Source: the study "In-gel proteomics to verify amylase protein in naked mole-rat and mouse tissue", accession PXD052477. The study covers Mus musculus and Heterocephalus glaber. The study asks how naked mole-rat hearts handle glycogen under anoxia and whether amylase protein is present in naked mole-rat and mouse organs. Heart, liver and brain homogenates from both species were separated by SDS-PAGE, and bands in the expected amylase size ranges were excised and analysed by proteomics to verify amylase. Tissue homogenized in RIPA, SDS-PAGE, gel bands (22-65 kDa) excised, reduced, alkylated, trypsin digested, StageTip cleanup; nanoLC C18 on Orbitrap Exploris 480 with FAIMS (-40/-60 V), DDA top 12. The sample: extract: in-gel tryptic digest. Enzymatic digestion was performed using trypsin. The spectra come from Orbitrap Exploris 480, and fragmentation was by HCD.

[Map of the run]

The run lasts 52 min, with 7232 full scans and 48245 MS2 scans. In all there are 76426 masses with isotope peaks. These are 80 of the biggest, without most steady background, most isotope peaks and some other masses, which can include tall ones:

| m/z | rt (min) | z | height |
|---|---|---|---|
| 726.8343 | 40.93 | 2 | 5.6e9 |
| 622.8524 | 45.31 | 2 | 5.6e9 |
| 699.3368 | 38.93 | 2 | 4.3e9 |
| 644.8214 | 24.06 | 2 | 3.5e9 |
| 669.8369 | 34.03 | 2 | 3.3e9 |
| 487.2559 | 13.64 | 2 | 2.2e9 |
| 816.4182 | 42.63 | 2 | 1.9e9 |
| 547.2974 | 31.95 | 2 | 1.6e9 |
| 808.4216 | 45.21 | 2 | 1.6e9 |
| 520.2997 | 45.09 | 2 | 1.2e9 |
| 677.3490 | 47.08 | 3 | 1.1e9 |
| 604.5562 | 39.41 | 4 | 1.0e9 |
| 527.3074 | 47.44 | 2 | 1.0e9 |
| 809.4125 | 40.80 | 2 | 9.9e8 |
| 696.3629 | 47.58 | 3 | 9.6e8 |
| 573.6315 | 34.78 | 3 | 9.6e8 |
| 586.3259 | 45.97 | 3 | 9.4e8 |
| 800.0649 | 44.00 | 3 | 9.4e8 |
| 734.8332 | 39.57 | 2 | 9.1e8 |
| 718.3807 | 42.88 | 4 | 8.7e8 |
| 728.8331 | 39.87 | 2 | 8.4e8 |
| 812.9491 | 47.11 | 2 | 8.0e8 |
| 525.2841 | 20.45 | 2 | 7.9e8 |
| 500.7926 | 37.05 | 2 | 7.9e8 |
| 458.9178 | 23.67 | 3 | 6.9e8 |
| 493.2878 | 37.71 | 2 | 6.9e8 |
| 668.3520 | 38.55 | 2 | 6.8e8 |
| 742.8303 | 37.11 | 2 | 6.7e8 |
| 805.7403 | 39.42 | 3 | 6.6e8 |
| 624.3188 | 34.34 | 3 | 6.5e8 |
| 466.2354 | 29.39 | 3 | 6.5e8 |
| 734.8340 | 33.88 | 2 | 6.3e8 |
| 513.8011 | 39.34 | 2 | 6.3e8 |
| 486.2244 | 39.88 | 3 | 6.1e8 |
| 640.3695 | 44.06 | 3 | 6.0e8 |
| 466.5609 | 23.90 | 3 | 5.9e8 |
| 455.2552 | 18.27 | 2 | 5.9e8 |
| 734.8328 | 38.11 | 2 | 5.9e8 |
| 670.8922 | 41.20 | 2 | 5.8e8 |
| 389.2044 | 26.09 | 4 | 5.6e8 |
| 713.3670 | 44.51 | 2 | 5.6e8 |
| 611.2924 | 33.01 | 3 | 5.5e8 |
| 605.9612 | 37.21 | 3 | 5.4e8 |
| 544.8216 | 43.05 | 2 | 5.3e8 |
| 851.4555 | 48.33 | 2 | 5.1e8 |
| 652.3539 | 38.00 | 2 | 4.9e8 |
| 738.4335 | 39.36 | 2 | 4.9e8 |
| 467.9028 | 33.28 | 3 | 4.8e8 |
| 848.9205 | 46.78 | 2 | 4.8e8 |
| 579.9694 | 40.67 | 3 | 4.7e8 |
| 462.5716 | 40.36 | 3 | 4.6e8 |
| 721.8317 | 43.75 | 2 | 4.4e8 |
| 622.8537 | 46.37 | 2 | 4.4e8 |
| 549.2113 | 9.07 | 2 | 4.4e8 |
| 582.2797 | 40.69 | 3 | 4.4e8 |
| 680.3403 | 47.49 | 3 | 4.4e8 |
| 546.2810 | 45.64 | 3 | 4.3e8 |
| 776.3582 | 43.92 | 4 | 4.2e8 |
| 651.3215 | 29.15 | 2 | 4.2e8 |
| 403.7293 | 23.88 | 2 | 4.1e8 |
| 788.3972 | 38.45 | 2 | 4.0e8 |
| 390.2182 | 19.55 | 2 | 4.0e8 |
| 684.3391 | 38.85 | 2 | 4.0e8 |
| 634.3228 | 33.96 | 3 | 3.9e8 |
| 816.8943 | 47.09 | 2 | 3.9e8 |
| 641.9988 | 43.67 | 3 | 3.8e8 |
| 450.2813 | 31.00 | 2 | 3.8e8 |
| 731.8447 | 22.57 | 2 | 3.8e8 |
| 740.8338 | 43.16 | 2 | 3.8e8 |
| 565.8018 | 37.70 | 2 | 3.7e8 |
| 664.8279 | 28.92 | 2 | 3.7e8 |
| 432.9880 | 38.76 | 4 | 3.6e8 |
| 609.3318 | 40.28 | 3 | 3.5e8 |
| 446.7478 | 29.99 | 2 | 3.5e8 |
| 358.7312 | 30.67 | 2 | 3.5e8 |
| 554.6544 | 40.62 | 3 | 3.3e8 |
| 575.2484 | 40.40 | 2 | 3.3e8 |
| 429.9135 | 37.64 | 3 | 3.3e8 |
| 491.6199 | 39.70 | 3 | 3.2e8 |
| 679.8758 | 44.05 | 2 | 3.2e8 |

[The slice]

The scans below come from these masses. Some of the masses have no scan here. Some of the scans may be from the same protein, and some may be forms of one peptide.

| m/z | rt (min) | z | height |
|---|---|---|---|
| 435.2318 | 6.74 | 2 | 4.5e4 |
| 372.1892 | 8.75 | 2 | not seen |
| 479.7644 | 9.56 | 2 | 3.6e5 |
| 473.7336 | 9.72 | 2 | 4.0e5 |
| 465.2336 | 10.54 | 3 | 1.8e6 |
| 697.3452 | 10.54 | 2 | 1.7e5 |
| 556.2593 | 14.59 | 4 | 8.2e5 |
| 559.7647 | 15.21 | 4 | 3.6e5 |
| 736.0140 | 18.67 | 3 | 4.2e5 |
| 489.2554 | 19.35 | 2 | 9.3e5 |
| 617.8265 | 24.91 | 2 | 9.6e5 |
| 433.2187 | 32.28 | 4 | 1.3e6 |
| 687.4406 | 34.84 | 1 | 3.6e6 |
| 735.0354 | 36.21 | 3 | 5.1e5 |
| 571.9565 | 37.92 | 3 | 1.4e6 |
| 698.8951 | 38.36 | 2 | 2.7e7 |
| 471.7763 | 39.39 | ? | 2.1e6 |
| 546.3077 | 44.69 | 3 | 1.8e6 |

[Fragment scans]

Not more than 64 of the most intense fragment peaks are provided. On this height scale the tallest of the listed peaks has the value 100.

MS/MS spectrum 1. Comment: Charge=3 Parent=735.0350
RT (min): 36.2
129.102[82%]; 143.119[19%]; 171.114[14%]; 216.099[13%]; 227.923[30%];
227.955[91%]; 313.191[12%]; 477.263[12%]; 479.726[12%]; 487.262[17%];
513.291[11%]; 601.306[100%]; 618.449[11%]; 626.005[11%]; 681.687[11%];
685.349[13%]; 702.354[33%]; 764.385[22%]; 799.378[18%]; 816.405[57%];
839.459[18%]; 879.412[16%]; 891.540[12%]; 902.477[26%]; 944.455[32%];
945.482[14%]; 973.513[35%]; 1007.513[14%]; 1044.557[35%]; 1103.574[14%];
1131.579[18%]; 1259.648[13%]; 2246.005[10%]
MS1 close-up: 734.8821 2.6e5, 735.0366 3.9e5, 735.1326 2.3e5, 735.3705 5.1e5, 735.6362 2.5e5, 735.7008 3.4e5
Proposed peptide: AVADRLFEAASQQNTPSQNR, strong
From: Ribosomal RNA processing protein 1 homolog A isoform X1 (Rrp1, A0AAX6QVI6, Heterocephalus glaber)
Ions assigned:
129.102[82%] <none>; 143.119[19%] <a2>; 171.114[14%] <b2>; 216.099[13%] <internal SQ>; 227.923[30%] <none>;
227.955[91%] <none>; 313.191[12%] <none>; 477.263[12%] <none>; 479.726[12%] <none>; 487.262[17%] <b9 2+>;
513.291[11%] <none>; 601.306[100%] <y5>; 618.449[11%] <none>; 626.005[11%] <none>; 681.687[11%] <none>;
685.349[13%] <b13-H2O 2+>; 702.354[33%] <y6>; 764.385[22%] <none>; 799.378[18%] <y7-NH3>; 816.405[57%] <y7>;
839.459[18%] <none>; 879.412[16%] <none>; 891.540[12%] <none>; 902.477[26%] <b8>; 944.455[32%] <y8>;
945.482[14%] <none>; 973.513[35%] <b9>; 1007.513[14%] <none>; 1044.557[35%] <b10>; 1103.574[14%] <none>;
1131.579[18%] <b11>; 1259.648[13%] <b12>; 2246.005[10%] <none>

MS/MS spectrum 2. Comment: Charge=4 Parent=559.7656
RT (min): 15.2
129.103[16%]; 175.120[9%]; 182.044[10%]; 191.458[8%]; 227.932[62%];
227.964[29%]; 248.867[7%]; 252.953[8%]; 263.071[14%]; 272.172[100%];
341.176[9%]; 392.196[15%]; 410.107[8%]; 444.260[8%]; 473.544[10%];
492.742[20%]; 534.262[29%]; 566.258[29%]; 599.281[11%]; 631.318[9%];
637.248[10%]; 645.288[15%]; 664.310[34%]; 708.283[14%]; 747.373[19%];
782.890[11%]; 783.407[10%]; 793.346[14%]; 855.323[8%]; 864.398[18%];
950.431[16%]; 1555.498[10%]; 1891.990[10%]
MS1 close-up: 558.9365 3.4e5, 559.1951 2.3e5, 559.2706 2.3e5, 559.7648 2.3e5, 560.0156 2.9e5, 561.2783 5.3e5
Proposed peptide: RSPEEKQEM(ox)LQAEGSQC(pam)AK, weak
From: V-type proton ATPase subunit H (Atp6v1h, G5B615, Heterocephalus glaber), if the peptide is right
Ions assigned:
129.103[16%] <y1-H2O>; 175.120[9%] <none>; 182.044[10%] <none>; 191.458[8%] <none>; 227.932[62%] <none>;
227.964[29%] <none>; 248.867[7%] <none>; 252.953[8%] <none>; 263.071[14%] <none>; 272.172[100%] <none>;
341.176[9%] <none>; 392.196[15%] <y3>; 410.107[8%] <none>; 444.260[8%] <none>; 473.544[10%] <none>;
492.742[20%] <b8 2+>; 534.262[29%] <none>; 566.258[29%] <b9 2+>; 599.281[11%] <b5>; 631.318[9%] <none>;
637.248[10%] <none>; 645.288[15%] <none>; 664.310[34%] <y6>; 708.283[14%] <none>; 747.373[19%] <none>;
782.890[11%] <none>; 783.407[10%] <none>; 793.346[14%] <y7>; 855.323[8%] <none>; 864.398[18%] <y8>;
950.431[16%] <none>; 1555.498[10%] <none>; 1891.990[10%] <none>

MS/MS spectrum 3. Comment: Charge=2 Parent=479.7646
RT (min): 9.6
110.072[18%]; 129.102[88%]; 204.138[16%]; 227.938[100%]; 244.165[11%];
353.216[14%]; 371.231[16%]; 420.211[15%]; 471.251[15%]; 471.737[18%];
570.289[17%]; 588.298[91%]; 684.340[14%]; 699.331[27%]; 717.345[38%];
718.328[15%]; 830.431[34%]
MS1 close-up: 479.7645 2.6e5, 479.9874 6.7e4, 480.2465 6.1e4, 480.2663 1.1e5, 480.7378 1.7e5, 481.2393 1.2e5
Proposed peptide: KLEPASEGK, very strong
From: Caskin-1 (Caskin1, A0AAX6QQA7, Heterocephalus glaber)
Ions assigned:
110.072[18%] <none>; 129.102[88%] <y1-H2O>; 204.138[16%] <y2>; 227.938[100%] <none>; 244.165[11%] <none>;
353.216[14%] <b3-H2O>; 371.231[16%] <b3>; 420.211[15%] <y4>; 471.251[15%] <p-NH3 2+>; 471.737[18%] <none>;
570.289[17%] <y6-H2O>; 588.298[91%] <y6>; 684.340[14%] <none>; 699.331[27%] <y7-H2O>; 717.345[38%] <y7>;
718.328[15%] <none>; 830.431[34%] <y8>

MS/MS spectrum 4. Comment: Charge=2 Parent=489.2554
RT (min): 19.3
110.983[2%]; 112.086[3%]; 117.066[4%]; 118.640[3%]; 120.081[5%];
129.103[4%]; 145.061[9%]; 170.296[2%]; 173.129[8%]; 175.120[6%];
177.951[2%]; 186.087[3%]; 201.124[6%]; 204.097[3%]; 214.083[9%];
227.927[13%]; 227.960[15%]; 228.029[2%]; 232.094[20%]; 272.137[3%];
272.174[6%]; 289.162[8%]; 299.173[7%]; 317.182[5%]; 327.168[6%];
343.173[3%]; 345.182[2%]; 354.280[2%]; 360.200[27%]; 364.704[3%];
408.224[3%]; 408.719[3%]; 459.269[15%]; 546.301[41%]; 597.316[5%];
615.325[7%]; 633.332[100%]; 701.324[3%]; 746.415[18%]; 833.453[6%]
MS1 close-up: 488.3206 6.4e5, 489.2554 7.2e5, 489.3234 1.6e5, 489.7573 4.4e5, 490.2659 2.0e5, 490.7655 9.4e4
Proposed peptide: SGSLSSVAGGR, very strong
From: Caskin-1 (Caskin1, A0AAX6QQA7, Heterocephalus glaber)
Ions assigned:
110.983[2%] <none>; 112.086[3%] <immonium R-NH3>; 117.066[4%] <a2>; 118.640[3%] <none>; 120.081[5%] <none>;
129.103[4%] <none>; 145.061[9%] <b2>; 170.296[2%] <none>; 173.129[8%] <internal SL-CO>; 175.120[6%] <y1>;
177.951[2%] <none>; 186.087[3%] <internal AGG>; 201.124[6%] <internal SL>; 204.097[3%] <a3>; 214.083[9%] <b3-H2O>;
227.927[13%] <none>; 227.960[15%] <none>; 228.029[2%] <none>; 232.094[20%] <b3>; 272.137[3%] <y3-NH3>;
272.174[6%] <none>; 289.162[8%] <y3>; 299.173[7%] <none>; 317.182[5%] <a4>; 327.168[6%] <b4-H2O>;
343.173[3%] <y4-NH3>; 345.182[2%] <b4>; 354.280[2%] <none>; 360.200[27%] <y4>; 364.704[3%] <y8-H2O 2+>;
408.224[3%] <y9-H2O 2+>; 408.719[3%] <y9-NH3 2+>; 459.269[15%] <y5>; 546.301[41%] <y6>; 597.316[5%] <none>;
615.325[7%] <y7-H2O>; 633.332[100%] <y7>; 701.324[3%] <none>; 746.415[18%] <y8>; 833.453[6%] <y9>

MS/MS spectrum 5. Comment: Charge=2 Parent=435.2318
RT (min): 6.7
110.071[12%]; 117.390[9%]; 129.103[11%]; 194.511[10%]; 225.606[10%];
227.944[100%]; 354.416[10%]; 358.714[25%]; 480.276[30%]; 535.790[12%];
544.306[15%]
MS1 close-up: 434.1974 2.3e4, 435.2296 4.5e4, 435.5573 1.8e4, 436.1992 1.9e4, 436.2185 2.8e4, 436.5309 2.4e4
Proposed peptide: KC(cam)TYGIK, weak
From: Endoribonuclease ZC3H12A (Zc3h12a, Q5D1E7, Mus musculus), if the peptide is right
Ions assigned:
110.071[12%] <none>; 117.390[9%] <none>; 129.103[11%] <y1-H2O>; 194.511[10%] <none>; 225.606[10%] <none>;
227.944[100%] <none>; 354.416[10%] <none>; 358.714[25%] <none>; 480.276[30%] <y4>; 535.790[12%] <none>;
544.306[15%] <none>

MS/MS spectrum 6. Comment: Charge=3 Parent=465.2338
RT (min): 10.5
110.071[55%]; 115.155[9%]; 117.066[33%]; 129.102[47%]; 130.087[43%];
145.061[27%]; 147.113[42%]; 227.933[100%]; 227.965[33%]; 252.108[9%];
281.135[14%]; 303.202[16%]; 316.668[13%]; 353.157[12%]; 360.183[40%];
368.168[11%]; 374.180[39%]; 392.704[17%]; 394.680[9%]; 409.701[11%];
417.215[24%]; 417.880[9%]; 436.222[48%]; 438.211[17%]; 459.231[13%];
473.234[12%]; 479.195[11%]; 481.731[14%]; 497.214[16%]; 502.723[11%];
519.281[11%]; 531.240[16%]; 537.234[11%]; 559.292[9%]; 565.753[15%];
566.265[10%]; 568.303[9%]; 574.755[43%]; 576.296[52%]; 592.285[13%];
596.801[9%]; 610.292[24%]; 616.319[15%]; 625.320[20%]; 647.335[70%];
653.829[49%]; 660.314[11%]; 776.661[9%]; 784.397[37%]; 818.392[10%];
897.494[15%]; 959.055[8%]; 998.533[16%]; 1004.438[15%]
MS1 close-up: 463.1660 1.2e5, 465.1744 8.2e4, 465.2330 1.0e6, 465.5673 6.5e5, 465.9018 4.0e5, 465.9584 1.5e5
Proposed peptide: SGGGHTLHAGSEGVK, very strong
From: Caskin-1 (Caskin1, A0AAX6QQA7, Heterocephalus glaber)
Ions assigned:
110.071[55%] <immonium H>; 115.155[9%] <none>; 117.066[33%] <a2>; 129.102[47%] <y1-H2O>; 130.087[43%] <y1-NH3>;
145.061[27%] <b2>; 147.113[42%] <y1>; 227.933[100%] <none>; 227.965[33%] <none>; 252.108[9%] <internal GGH>;
281.135[14%] <none>; 303.202[16%] <y3>; 316.668[13%] <none>; 353.157[12%] <internal GGHT>; 360.183[40%] <none>;
368.168[11%] <none>; 374.180[39%] <b8 2+>; 392.704[17%] <y8 2+>; 394.680[9%] <none>; 409.701[11%] <b9 2+>;
417.215[24%] <y13 3+>; 417.880[9%] <none>; 436.222[48%] <y14 3+>; 438.211[17%] <b10 2+>; 459.231[13%] <p-H2O 3+>;
473.234[12%] <none>; 479.195[11%] <b6-H2O>; 481.731[14%] <b11 2+>; 497.214[16%] <b6>; 502.723[11%] <none>;
519.281[11%] <y5>; 531.240[16%] <none>; 537.234[11%] <b12-H2O 2+>; 559.292[9%] <y11-H2O 2+>; 565.753[15%] <b13-H2O 2+>;
566.265[10%] <none>; 568.303[9%] <y11 2+>; 574.755[43%] <b13 2+>; 576.296[52%] <y6>; 592.285[13%] <b7-H2O>;
596.801[9%] <y12 2+>; 610.292[24%] <b7>; 616.319[15%] <y13-H2O 2+>; 625.320[20%] <y13 2+>; 647.335[70%] <y7>;
653.829[49%] <y14 2+>; 660.314[11%] <none>; 776.661[9%] <none>; 784.397[37%] <y8>; 818.392[10%] <b9>;
897.494[15%] <y9>; 959.055[8%] <none>; 998.533[16%] <y10>; 1004.438[15%] <none>

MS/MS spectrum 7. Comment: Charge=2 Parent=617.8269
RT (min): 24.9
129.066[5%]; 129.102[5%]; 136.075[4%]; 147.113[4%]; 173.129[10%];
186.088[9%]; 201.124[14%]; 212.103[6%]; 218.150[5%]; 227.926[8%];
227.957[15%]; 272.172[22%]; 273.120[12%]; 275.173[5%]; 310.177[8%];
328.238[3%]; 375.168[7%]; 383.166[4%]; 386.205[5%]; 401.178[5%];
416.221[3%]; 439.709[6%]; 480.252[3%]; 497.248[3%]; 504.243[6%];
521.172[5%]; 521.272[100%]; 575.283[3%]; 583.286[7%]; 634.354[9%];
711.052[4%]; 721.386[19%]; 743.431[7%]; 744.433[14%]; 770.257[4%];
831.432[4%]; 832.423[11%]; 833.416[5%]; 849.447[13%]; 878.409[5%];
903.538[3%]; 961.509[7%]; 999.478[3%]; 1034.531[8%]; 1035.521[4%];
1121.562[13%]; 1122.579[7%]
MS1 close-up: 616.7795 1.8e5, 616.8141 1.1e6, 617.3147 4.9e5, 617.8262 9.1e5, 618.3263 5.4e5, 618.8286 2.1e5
Proposed peptide: ISGQQSIPNYK, very strong
From: Thy-1 membrane glycoprotein (Thy1, A0AAX6PQK8, Heterocephalus glaber)
Ions assigned:
129.066[5%] <none>; 129.102[5%] <y1-H2O>; 136.075[4%] <immonium Y>; 147.113[4%] <y1>; 173.129[10%] <a2>;
186.088[9%] <internal GQ>; 201.124[14%] <b2>; 212.103[6%] <internal PN>; 218.150[5%] <none>; 227.926[8%] <none>;
227.957[15%] <none>; 272.172[22%] <none>; 273.120[12%] <internal SGQ>; 275.173[5%] <none>; 310.177[8%] <y2>;
328.238[3%] <none>; 375.168[7%] <internal PNY>; 383.166[4%] <none>; 386.205[5%] <b4>; 401.178[5%] <internal SGQQ>;
416.221[3%] <y7-H2O 2+>; 439.709[6%] <none>; 480.252[3%] <y8-H2O 2+>; 497.248[3%] <none>; 504.243[6%] <y4-NH3>;
521.172[5%] <none>; 521.272[100%] <y4>; 575.283[3%] <none>; 583.286[7%] <b6-H2O>; 634.354[9%] <y5>;
711.052[4%] <none>; 721.386[19%] <y6>; 743.431[7%] <none>; 744.433[14%] <none>; 770.257[4%] <none>;
831.432[4%] <y7-H2O>; 832.423[11%] <y7-NH3>; 833.416[5%] <none>; 849.447[13%] <y7>; 878.409[5%] <none>;
903.538[3%] <none>; 961.509[7%] <none>; 999.478[3%] <none>; 1034.531[8%] <y9>; 1035.521[4%] <none>;
1121.562[13%] <y10>; 1122.579[7%] <none>

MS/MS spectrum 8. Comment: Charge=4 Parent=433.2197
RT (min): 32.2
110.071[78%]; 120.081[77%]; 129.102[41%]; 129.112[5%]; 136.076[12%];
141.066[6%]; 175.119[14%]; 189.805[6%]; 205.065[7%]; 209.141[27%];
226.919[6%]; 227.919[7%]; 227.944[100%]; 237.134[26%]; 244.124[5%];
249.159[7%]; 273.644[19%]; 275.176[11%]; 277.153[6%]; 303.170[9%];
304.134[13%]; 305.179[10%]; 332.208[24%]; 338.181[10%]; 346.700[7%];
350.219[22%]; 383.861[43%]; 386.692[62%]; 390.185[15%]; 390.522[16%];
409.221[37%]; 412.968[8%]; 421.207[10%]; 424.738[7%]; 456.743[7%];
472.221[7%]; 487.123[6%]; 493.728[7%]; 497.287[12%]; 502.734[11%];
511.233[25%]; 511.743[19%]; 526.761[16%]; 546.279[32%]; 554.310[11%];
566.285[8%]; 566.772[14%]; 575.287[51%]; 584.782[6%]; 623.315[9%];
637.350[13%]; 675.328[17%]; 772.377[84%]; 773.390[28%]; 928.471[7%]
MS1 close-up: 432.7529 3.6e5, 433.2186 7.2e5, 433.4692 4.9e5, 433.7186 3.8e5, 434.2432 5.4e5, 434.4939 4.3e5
Proposed peptide: HVLFGTM(ox)GVPEHAYR, very strong
From: Thy-1 membrane glycoprotein (Thy1, A0AAX6PQK8, Heterocephalus glaber)
Ions assigned:
110.071[78%] <immonium H>; 120.081[77%] <immonium F>; 129.102[41%] <none>; 129.112[5%] <immonium R>; 136.076[12%] <immonium Y>;
141.066[6%] <none>; 175.119[14%] <y1>; 189.805[6%] <none>; 205.065[7%] <internal M(ox)G>; 209.141[27%] <a2>;
226.919[6%] <none>; 227.919[7%] <none>; 227.944[100%] <none>; 237.134[26%] <b2>; 244.124[5%] <none>;
249.159[7%] <none>; 273.644[19%] <y4 2+>; 275.176[11%] <none>; 277.153[6%] <none>; 303.170[9%] <none>;
304.134[13%] <internal M(ox)GV>; 305.179[10%] <none>; 332.208[24%] <b3-H2O>; 338.181[10%] <y2>; 346.700[7%] <none>;
350.219[22%] <b3>; 383.861[43%] <none>; 386.692[62%] <y6 2+>; 390.185[15%] <none>; 390.522[16%] <none>;
409.221[37%] <y3>; 412.968[8%] <none>; 421.207[10%] <b8-H2O 2+>; 424.738[7%] <none>; 456.743[7%] <none>;
472.221[7%] <none>; 487.123[6%] <none>; 493.728[7%] <none>; 497.287[12%] <b4>; 502.734[11%] <none>;
511.233[25%] <none>; 511.743[19%] <none>; 526.761[16%] <none>; 546.279[32%] <y4>; 554.310[11%] <b5>;
566.285[8%] <none>; 566.772[14%] <none>; 575.287[51%] <none>; 584.782[6%] <none>; 623.315[9%] <none>;
637.350[13%] <b6-H2O>; 675.328[17%] <y5>; 772.377[84%] <y6>; 773.390[28%] <none>; 928.471[7%] <y8>

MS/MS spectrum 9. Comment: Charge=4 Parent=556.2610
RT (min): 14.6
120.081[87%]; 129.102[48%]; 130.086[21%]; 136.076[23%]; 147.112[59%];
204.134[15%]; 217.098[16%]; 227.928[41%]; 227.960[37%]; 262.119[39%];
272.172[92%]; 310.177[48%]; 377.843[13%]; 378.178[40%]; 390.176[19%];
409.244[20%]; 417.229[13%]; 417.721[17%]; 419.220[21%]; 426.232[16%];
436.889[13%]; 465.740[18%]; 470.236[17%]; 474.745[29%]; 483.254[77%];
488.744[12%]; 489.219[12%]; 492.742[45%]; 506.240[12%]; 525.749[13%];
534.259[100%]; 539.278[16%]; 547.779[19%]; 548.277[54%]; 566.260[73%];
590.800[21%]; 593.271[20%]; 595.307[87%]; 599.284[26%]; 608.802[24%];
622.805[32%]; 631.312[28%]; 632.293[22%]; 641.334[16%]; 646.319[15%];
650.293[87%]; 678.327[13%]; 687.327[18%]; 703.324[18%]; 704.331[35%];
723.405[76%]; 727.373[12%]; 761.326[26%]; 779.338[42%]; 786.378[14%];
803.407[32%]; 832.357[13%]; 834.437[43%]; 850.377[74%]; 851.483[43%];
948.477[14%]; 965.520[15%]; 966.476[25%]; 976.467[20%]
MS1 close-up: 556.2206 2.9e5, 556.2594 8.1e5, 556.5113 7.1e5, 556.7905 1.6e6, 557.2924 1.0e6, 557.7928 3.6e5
Proposed peptide: RSPEEKQEM(ox)LQAEGSQC(cam)AK, very strong
From: V-type proton ATPase subunit H (Atp6v1h, G5B615, Heterocephalus glaber)
Ions assigned:
120.081[87%] <none>; 129.102[48%] <y1-H2O>; 130.086[21%] <y1-NH3>; 136.076[23%] <none>; 147.112[59%] <y1>;
204.134[15%] <none>; 217.098[16%] <none>; 227.928[41%] <none>; 227.960[37%] <none>; 262.119[39%] <none>;
272.172[92%] <none>; 310.177[48%] <none>; 377.843[13%] <b9 3+>; 378.178[40%] <y3>; 390.176[19%] <y7 2+>;
409.244[20%] <none>; 417.229[13%] <none>; 417.721[17%] <none>; 419.220[21%] <b7-H2O 2+>; 426.232[16%] <none>;
436.889[13%] <none>; 465.740[18%] <none>; 470.236[17%] <b4>; 474.745[29%] <none>; 483.254[77%] <none>;
488.744[12%] <none>; 489.219[12%] <y4-NH3>; 492.742[45%] <b8 2+>; 506.240[12%] <y4>; 525.749[13%] <none>;
534.259[100%] <none>; 539.278[16%] <none>; 547.779[19%] <none>; 548.277[54%] <none>; 566.260[73%] <b9 2+>;
590.800[21%] <none>; 593.271[20%] <y5>; 595.307[87%] <none>; 599.284[26%] <b5>; 608.802[24%] <none>;
622.805[32%] <b10 2+>; 631.312[28%] <none>; 632.293[22%] <y6-H2O>; 641.334[16%] <none>; 646.319[15%] <none>;
650.293[87%] <y6>; 678.327[13%] <b11-NH3 2+>; 687.327[18%] <none>; 703.324[18%] <none>; 704.331[35%] <none>;
723.405[76%] <none>; 727.373[12%] <b6>; 761.326[26%] <y7-H2O>; 779.338[42%] <y7>; 786.378[14%] <none>;
803.407[32%] <none>; 832.357[13%] <y8-H2O>; 834.437[43%] <none>; 850.377[74%] <y8>; 851.483[43%] <none>;
948.477[14%] <none>; 965.520[15%] <none>; 966.476[25%] <b8-H2O>; 976.467[20%] <none>
Looks chimeric with: FNQKGEVYK, 2+, precursor 556.79. Ions: b2 262.119, y2 310.177, y3 409.244, y5 595.307, y6 723.405, b7 803.407

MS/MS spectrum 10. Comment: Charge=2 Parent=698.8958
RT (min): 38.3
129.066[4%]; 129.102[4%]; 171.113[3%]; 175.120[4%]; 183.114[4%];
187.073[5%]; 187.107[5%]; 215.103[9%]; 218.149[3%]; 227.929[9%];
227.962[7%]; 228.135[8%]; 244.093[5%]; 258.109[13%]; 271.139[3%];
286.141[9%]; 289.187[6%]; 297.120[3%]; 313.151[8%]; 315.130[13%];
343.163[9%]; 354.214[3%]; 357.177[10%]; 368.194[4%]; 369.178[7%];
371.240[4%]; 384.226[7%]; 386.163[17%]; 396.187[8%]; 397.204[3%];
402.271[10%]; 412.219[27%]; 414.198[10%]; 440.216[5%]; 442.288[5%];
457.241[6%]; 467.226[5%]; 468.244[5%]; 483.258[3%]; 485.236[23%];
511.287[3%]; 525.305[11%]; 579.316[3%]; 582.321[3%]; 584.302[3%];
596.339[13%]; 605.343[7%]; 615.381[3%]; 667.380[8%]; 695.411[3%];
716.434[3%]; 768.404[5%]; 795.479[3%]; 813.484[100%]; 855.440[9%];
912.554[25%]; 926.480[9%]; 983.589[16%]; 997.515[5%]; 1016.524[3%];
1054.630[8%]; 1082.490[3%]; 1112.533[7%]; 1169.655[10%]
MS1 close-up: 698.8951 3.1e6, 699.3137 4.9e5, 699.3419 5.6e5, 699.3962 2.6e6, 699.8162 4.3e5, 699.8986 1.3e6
Proposed peptide: GAVDAAVPTNVIAAK, very strong
From: V-type proton ATPase subunit H (Atp6v1h, G5B615, Heterocephalus glaber)
Ions assigned:
129.066[4%] <b2>; 129.102[4%] <y1-H2O>; 171.113[3%] <internal AV>; 175.120[4%] <none>; 183.114[4%] <none>;
187.073[5%] <internal DA>; 187.107[5%] <internal VD-CO>; 215.103[9%] <internal VD>; 218.149[3%] <y2>; 227.929[9%] <none>;
227.962[7%] <none>; 228.135[8%] <b3>; 244.093[5%] <none>; 258.109[13%] <internal DAA>; 271.139[3%] <none>;
286.141[9%] <internal AVD>; 289.187[6%] <y3>; 297.120[3%] <none>; 313.151[8%] <internal PTN>; 315.130[13%] <none>;
343.163[9%] <b4>; 354.214[3%] <none>; 357.177[10%] <internal AVDA>; 368.194[4%] <none>; 369.178[7%] <none>;
371.240[4%] <none>; 384.226[7%] <none>; 386.163[17%] <none>; 396.187[8%] <b5-H2O>; 397.204[3%] <none>;
402.271[10%] <y4>; 412.219[27%] <internal VPTN>; 414.198[10%] <b5>; 440.216[5%] <none>; 442.288[5%] <none>;
457.241[6%] <a6>; 467.226[5%] <b6-H2O>; 468.244[5%] <none>; 483.258[3%] <none>; 485.236[23%] <b6>;
511.287[3%] <none>; 525.305[11%] <internal PTNVI>; 579.316[3%] <none>; 582.321[3%] <none>; 584.302[3%] <b7>;
596.339[13%] <internal PTNVIA>; 605.343[7%] <none>; 615.381[3%] <y6>; 667.380[8%] <none>; 695.411[3%] <none>;
716.434[3%] <y7>; 768.404[5%] <none>; 795.479[3%] <y8-H2O>; 813.484[100%] <y8>; 855.440[9%] <none>;
912.554[25%] <y9>; 926.480[9%] <none>; 983.589[16%] <y10>; 997.515[5%] <none>; 1016.524[3%] <none>;
1054.630[8%] <y11>; 1082.490[3%] <none>; 1112.533[7%] <none>; 1169.655[10%] <y12>

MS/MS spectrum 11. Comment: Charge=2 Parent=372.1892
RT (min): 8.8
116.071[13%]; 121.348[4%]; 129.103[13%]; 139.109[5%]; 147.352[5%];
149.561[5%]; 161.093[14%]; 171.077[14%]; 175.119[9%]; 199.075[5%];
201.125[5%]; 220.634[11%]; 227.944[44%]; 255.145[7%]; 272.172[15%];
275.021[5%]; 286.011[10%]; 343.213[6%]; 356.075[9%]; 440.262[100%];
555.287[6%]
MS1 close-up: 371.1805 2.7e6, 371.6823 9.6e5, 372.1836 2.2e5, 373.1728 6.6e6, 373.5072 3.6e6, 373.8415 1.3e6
Proposed peptide: STDPAPR, very strong
From: Ribosomal RNA processing protein 1 homolog A isoform X1 (Rrp1, A0AAX6QVI6, Heterocephalus glaber)
Ions assigned:
116.071[13%] <none>; 121.348[4%] <none>; 129.103[13%] <none>; 139.109[5%] <none>; 147.352[5%] <none>;
149.561[5%] <none>; 161.093[14%] <a2>; 171.077[14%] <b2-H2O>; 175.119[9%] <y1>; 199.075[5%] <none>;
201.125[5%] <none>; 220.634[11%] <y4 2+>; 227.944[44%] <none>; 255.145[7%] <y2-NH3>; 272.172[15%] <y2>;
275.021[5%] <none>; 286.011[10%] <none>; 343.213[6%] <y3>; 356.075[9%] <none>; 440.262[100%] <y4>;
555.287[6%] <y5>

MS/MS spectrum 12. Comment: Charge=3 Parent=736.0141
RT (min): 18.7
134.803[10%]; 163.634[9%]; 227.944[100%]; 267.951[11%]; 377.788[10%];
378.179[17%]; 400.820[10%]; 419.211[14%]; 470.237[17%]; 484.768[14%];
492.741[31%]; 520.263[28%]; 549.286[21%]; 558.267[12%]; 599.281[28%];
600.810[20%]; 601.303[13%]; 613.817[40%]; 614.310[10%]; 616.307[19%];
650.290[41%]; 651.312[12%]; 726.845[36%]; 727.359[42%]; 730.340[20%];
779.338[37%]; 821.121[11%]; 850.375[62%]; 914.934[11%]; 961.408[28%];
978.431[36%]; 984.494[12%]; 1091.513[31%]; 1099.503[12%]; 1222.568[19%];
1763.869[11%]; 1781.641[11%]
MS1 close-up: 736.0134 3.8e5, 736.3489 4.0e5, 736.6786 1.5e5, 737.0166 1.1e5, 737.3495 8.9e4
Relative to scan 9, this peptide measures about 15.99 Da lighter. Recurring here: scan 9's b4, b5, b6, b8 2+, y3, y6, y7 and y8. Moved by the same mass, divided by the ion's charge: that scan's b9 2+ to 558.267.
Proposed peptide: RSPEEKQEMLQAEGSQC(cam)AK, very strong
From: V-type proton ATPase subunit H (Atp6v1h, G5B615, Heterocephalus glaber)
Ions assigned:
134.803[10%] <none>; 163.634[9%] <none>; 227.944[100%] <none>; 267.951[11%] <none>; 377.788[10%] <none>;
378.179[17%] <y3>; 400.820[10%] <none>; 419.211[14%] <b7-H2O 2+>; 470.237[17%] <b4>; 484.768[14%] <none>;
492.741[31%] <b8 2+>; 520.263[28%] <none>; 549.286[21%] <none>; 558.267[12%] <b9 2+>; 599.281[28%] <b5>;
600.810[20%] <none>; 601.303[13%] <none>; 613.817[40%] <none>; 614.310[10%] <none>; 616.307[19%] <none>;
650.290[41%] <y6>; 651.312[12%] <none>; 726.845[36%] <none>; 727.359[42%] <b6>; 730.340[20%] <p-NH3 3+>;
779.338[37%] <y7>; 821.121[11%] <none>; 850.375[62%] <y8>; 914.934[11%] <b16 2+>; 961.408[28%] <y9-NH3>;
978.431[36%] <y9>; 984.494[12%] <b8>; 1091.513[31%] <y10>; 1099.503[12%] <none>; 1222.568[19%] <y11>;
1763.869[11%] <none>; 1781.641[11%] <none>

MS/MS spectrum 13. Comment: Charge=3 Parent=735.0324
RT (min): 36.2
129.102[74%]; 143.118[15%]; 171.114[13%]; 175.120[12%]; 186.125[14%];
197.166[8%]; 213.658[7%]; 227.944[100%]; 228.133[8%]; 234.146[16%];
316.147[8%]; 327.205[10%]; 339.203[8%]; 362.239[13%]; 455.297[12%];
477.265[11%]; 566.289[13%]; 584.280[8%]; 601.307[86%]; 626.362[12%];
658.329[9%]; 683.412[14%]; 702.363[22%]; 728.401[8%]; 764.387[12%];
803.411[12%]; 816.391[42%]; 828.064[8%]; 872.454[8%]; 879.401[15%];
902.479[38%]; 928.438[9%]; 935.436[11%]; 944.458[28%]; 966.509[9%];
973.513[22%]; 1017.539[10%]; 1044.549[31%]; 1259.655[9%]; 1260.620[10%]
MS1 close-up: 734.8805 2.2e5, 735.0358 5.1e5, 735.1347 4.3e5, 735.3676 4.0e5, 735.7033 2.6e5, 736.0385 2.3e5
Same precursor as scan 1 and at about the same time. Shared peaks include scan 1's b8, b9, b10, b12, y5, y6, y7 and y8.
Proposed peptide: AVADRLFEAASQQNTPSQNR, very strong
From: Ribosomal RNA processing protein 1 homolog A isoform X1 (Rrp1, A0AAX6QVI6, Heterocephalus glaber)
Ions assigned:
129.102[74%] <none>; 143.118[15%] <a2>; 171.114[13%] <b2>; 175.120[12%] <y1>; 186.125[14%] <none>;
197.166[8%] <none>; 213.658[7%] <none>; 227.944[100%] <none>; 228.133[8%] <none>; 234.146[16%] <none>;
316.147[8%] <none>; 327.205[10%] <none>; 339.203[8%] <none>; 362.239[13%] <none>; 455.297[12%] <none>;
477.265[11%] <none>; 566.289[13%] <b11 2+>; 584.280[8%] <y5-NH3>; 601.307[86%] <y5>; 626.362[12%] <b6>;
658.329[9%] <none>; 683.412[14%] <none>; 702.363[22%] <y6>; 728.401[8%] <none>; 764.387[12%] <none>;
803.411[12%] <none>; 816.391[42%] <y7>; 828.064[8%] <none>; 872.454[8%] <none>; 879.401[15%] <none>;
902.479[38%] <b8>; 928.438[9%] <none>; 935.436[11%] <none>; 944.458[28%] <y8>; 966.509[9%] <none>;
973.513[22%] <b9>; 1017.539[10%] <none>; 1044.549[31%] <b10>; 1259.655[9%] <b12>; 1260.620[10%] <none>

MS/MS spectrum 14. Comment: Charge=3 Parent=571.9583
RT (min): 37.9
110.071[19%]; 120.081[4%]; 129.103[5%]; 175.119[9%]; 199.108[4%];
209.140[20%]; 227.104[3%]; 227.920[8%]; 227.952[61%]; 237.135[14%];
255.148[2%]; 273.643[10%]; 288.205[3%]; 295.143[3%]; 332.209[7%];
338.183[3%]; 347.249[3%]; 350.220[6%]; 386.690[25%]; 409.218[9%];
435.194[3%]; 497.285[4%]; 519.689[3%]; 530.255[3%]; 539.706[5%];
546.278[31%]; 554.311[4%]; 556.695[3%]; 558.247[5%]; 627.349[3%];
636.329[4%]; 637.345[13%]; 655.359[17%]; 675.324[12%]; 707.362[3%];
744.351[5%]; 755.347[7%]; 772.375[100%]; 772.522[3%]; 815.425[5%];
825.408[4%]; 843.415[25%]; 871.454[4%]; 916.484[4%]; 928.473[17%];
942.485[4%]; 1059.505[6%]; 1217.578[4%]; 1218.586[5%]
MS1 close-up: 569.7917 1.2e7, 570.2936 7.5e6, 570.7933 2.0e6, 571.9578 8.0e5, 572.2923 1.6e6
Compared with scan 8, this peptide measures about 16.00 Da lighter. The peaks in common include scan 8's y2, y3, y4, y4 2+, y5, y6, y6 2+ and y8.
Proposed peptide: HVLFGTMGVPEHAYR, very strong
From: Thy-1 membrane glycoprotein (Thy1, A0AAX6PQK8, Heterocephalus glaber)
Ions assigned:
110.071[19%] <immonium H>; 120.081[4%] <immonium F>; 129.103[5%] <none>; 175.119[9%] <y1>; 199.108[4%] <internal PE-CO>;
209.140[20%] <a2>; 227.104[3%] <internal PE>; 227.920[8%] <none>; 227.952[61%] <none>; 237.135[14%] <b2>;
255.148[2%] <none>; 273.643[10%] <y4 2+>; 288.205[3%] <none>; 295.143[3%] <none>; 332.209[7%] <b3-H2O>;
338.183[3%] <y2>; 347.249[3%] <none>; 350.220[6%] <b3>; 386.690[25%] <y6 2+>; 409.218[9%] <y3>;
435.194[3%] <none>; 497.285[4%] <b4>; 519.689[3%] <none>; 530.255[3%] <y9 2+>; 539.706[5%] <none>;
546.278[31%] <y4>; 554.311[4%] <b5>; 556.695[3%] <none>; 558.247[5%] <none>; 627.349[3%] <none>;
636.329[4%] <none>; 637.345[13%] <b6-H2O>; 655.359[17%] <b6>; 675.324[12%] <y5>; 707.362[3%] <none>;
744.351[5%] <none>; 755.347[7%] <y6-NH3>; 772.375[100%] <y6>; 772.522[3%] <none>; 815.425[5%] <a8>;
825.408[4%] <b8-H2O>; 843.415[25%] <b8>; 871.454[4%] <y7>; 916.484[4%] <none>; 928.473[17%] <y8>;
942.485[4%] <b9>; 1059.505[6%] <y9>; 1217.578[4%] <y11>; 1218.586[5%] <y11 M+1>

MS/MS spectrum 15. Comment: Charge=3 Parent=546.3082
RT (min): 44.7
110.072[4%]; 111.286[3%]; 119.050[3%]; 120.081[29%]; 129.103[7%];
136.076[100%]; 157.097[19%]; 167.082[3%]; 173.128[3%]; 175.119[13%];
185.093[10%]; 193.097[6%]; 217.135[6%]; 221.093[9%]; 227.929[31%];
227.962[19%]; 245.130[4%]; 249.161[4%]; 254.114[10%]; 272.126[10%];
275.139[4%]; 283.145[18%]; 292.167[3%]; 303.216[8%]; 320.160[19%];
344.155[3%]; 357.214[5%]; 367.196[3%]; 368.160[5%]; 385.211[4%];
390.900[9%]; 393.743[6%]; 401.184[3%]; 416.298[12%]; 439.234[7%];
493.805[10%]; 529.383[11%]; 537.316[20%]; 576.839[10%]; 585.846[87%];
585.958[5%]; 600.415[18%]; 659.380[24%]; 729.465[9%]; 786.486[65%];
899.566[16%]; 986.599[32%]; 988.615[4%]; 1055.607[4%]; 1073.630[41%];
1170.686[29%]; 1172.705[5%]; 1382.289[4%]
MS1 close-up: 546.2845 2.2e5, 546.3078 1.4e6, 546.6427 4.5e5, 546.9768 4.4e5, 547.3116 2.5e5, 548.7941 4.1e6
Proposed peptide: VGYFPSSLGEAIIKR, very strong
From: Caskin-1 (Caskin1, A0AAX6QQA7, Heterocephalus glaber)
Ions assigned:
110.072[4%] <none>; 111.286[3%] <none>; 119.050[3%] <none>; 120.081[29%] <immonium F>; 129.103[7%] <a2>;
136.076[100%] <immonium Y>; 157.097[19%] <b2>; 167.082[3%] <internal PS-H2O>; 173.128[3%] <none>; 175.119[13%] <y1>;
185.093[10%] <internal PS>; 193.097[6%] <internal GY-CO>; 217.135[6%] <internal FP-CO>; 221.093[9%] <internal GY>; 227.929[31%] <none>;
227.962[19%] <none>; 245.130[4%] <internal FP>; 249.161[4%] <none>; 254.114[10%] <internal PSS-H2O>; 272.126[10%] <internal PSS>;
275.139[4%] <none>; 283.145[18%] <none>; 292.167[3%] <a3>; 303.216[8%] <y2>; 320.160[19%] <b3>;
344.155[3%] <none>; 357.214[5%] <none>; 367.196[3%] <none>; 368.160[5%] <internal GYF>; 385.211[4%] <internal PSSL>;
390.900[9%] <none>; 393.743[6%] <y7 2+>; 401.184[3%] <none>; 416.298[12%] <y3>; 439.234[7%] <none>;
493.805[10%] <y9 2+>; 529.383[11%] <y4>; 537.316[20%] <y10 2+>; 576.839[10%] <y11-H2O 2+>; 585.846[87%] <y11 2+>;
585.958[5%] <none>; 600.415[18%] <y5>; 659.380[24%] <y12 2+>; 729.465[9%] <y6>; 786.486[65%] <y7>;
899.566[16%] <y8>; 986.599[32%] <y9>; 988.615[4%] <none>; 1055.607[4%] <none>; 1073.630[41%] <y10>;
1170.686[29%] <y11>; 1172.705[5%] <none>; 1382.289[4%] <none>

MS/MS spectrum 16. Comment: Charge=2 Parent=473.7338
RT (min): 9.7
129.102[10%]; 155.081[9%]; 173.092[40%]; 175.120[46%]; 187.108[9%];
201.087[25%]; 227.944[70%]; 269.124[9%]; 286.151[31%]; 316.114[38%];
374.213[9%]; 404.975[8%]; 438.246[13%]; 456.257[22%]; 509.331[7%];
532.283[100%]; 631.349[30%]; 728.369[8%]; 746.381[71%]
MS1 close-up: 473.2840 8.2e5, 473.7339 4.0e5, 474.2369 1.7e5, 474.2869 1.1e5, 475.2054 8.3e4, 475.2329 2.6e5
Proposed peptide: AEDVGTAQR, very strong
From: Caskin-1 (Caskin1, A0AAX6QQA7, Heterocephalus glaber)
Ions assigned:
129.102[10%] <none>; 155.081[9%] <none>; 173.092[40%] <a2>; 175.120[46%] <y1>; 187.108[9%] <none>;
201.087[25%] <b2>; 227.944[70%] <none>; 269.124[9%] <none>; 286.151[31%] <y2-NH3>; 316.114[38%] <b3>;
374.213[9%] <y3>; 404.975[8%] <none>; 438.246[13%] <none>; 456.257[22%] <none>; 509.331[7%] <none>;
532.283[100%] <y5>; 631.349[30%] <y6>; 728.369[8%] <y7-H2O>; 746.381[71%] <y7>

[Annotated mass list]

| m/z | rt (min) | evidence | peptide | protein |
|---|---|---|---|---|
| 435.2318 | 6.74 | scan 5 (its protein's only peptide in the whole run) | KC(cam)TYGIK (uncertain) | Zc3h12a, if the peptide is right (rests on one peptide) |
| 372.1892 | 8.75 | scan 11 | STDPAPR | Rrp1 |
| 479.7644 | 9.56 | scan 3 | KLEPASEGK | Caskin1 |
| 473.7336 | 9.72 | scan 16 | AEDVGTAQR | Caskin1 |
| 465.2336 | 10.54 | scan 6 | SGGGHTLHAGSEGVK | Caskin1 |
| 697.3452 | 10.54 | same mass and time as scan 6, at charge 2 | SGGGHTLHAGSEGVK | Caskin1 |
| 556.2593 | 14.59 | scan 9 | RSPEEKQEM(ox)LQAEGSQC(cam)AK | Atp6v1h |
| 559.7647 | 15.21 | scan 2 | RSPEEKQEM(ox)LQAEGSQC(pam)AK (only a guess) | Atp6v1h, if the peptide is right |
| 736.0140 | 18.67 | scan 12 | RSPEEKQEMLQAEGSQC(cam)AK | Atp6v1h |
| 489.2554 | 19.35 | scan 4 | SGSLSSVAGGR | Caskin1 |
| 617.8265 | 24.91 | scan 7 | ISGQQSIPNYK | Thy1 |
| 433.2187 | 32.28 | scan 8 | HVLFGTM(ox)GVPEHAYR | Thy1 |
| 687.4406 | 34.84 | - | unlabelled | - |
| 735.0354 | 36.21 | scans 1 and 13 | AVADRLFEAASQQNTPSQNR | Rrp1 |
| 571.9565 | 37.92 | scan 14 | HVLFGTMGVPEHAYR | Thy1 |
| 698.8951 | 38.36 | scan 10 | GAVDAAVPTNVIAAK | Atp6v1h |
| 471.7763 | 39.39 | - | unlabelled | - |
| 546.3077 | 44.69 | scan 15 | VGYFPSSLGEAIIKR | Caskin1 |

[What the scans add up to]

- Scans 1, 11 and 13: 2 peptides of Ribosomal RNA processing protein 1 homolog A isoform X1 (Rrp1, A0AAX6QVI6, Heterocephalus glaber). These scans cover residues 302-321 and 399-405 of its 470 residues.
- Scans 3, 4, 6, 15 and 16: 5 peptides of Caskin-1 (Caskin1, A0AAX6QQA7, Heterocephalus glaber). These scans cover residues 13-21, 334-348, 388-413 and 464-472 of its 1529 residues.
- Scans 7, 8 and 14: 2 peptides of Thy-1 membrane glycoprotein (Thy1, A0AAX6PQK8, Heterocephalus glaber). These scans cover residues 61-75 and 108-118 of its 161 residues.
- Scans 9, 10 and 12: 2 peptides of V-type proton ATPase subunit H (Atp6v1h, G5B615, Heterocephalus glaber). These scans cover residues 8-22 and 57-75 of its 483 residues. Scan 2 may belong here too.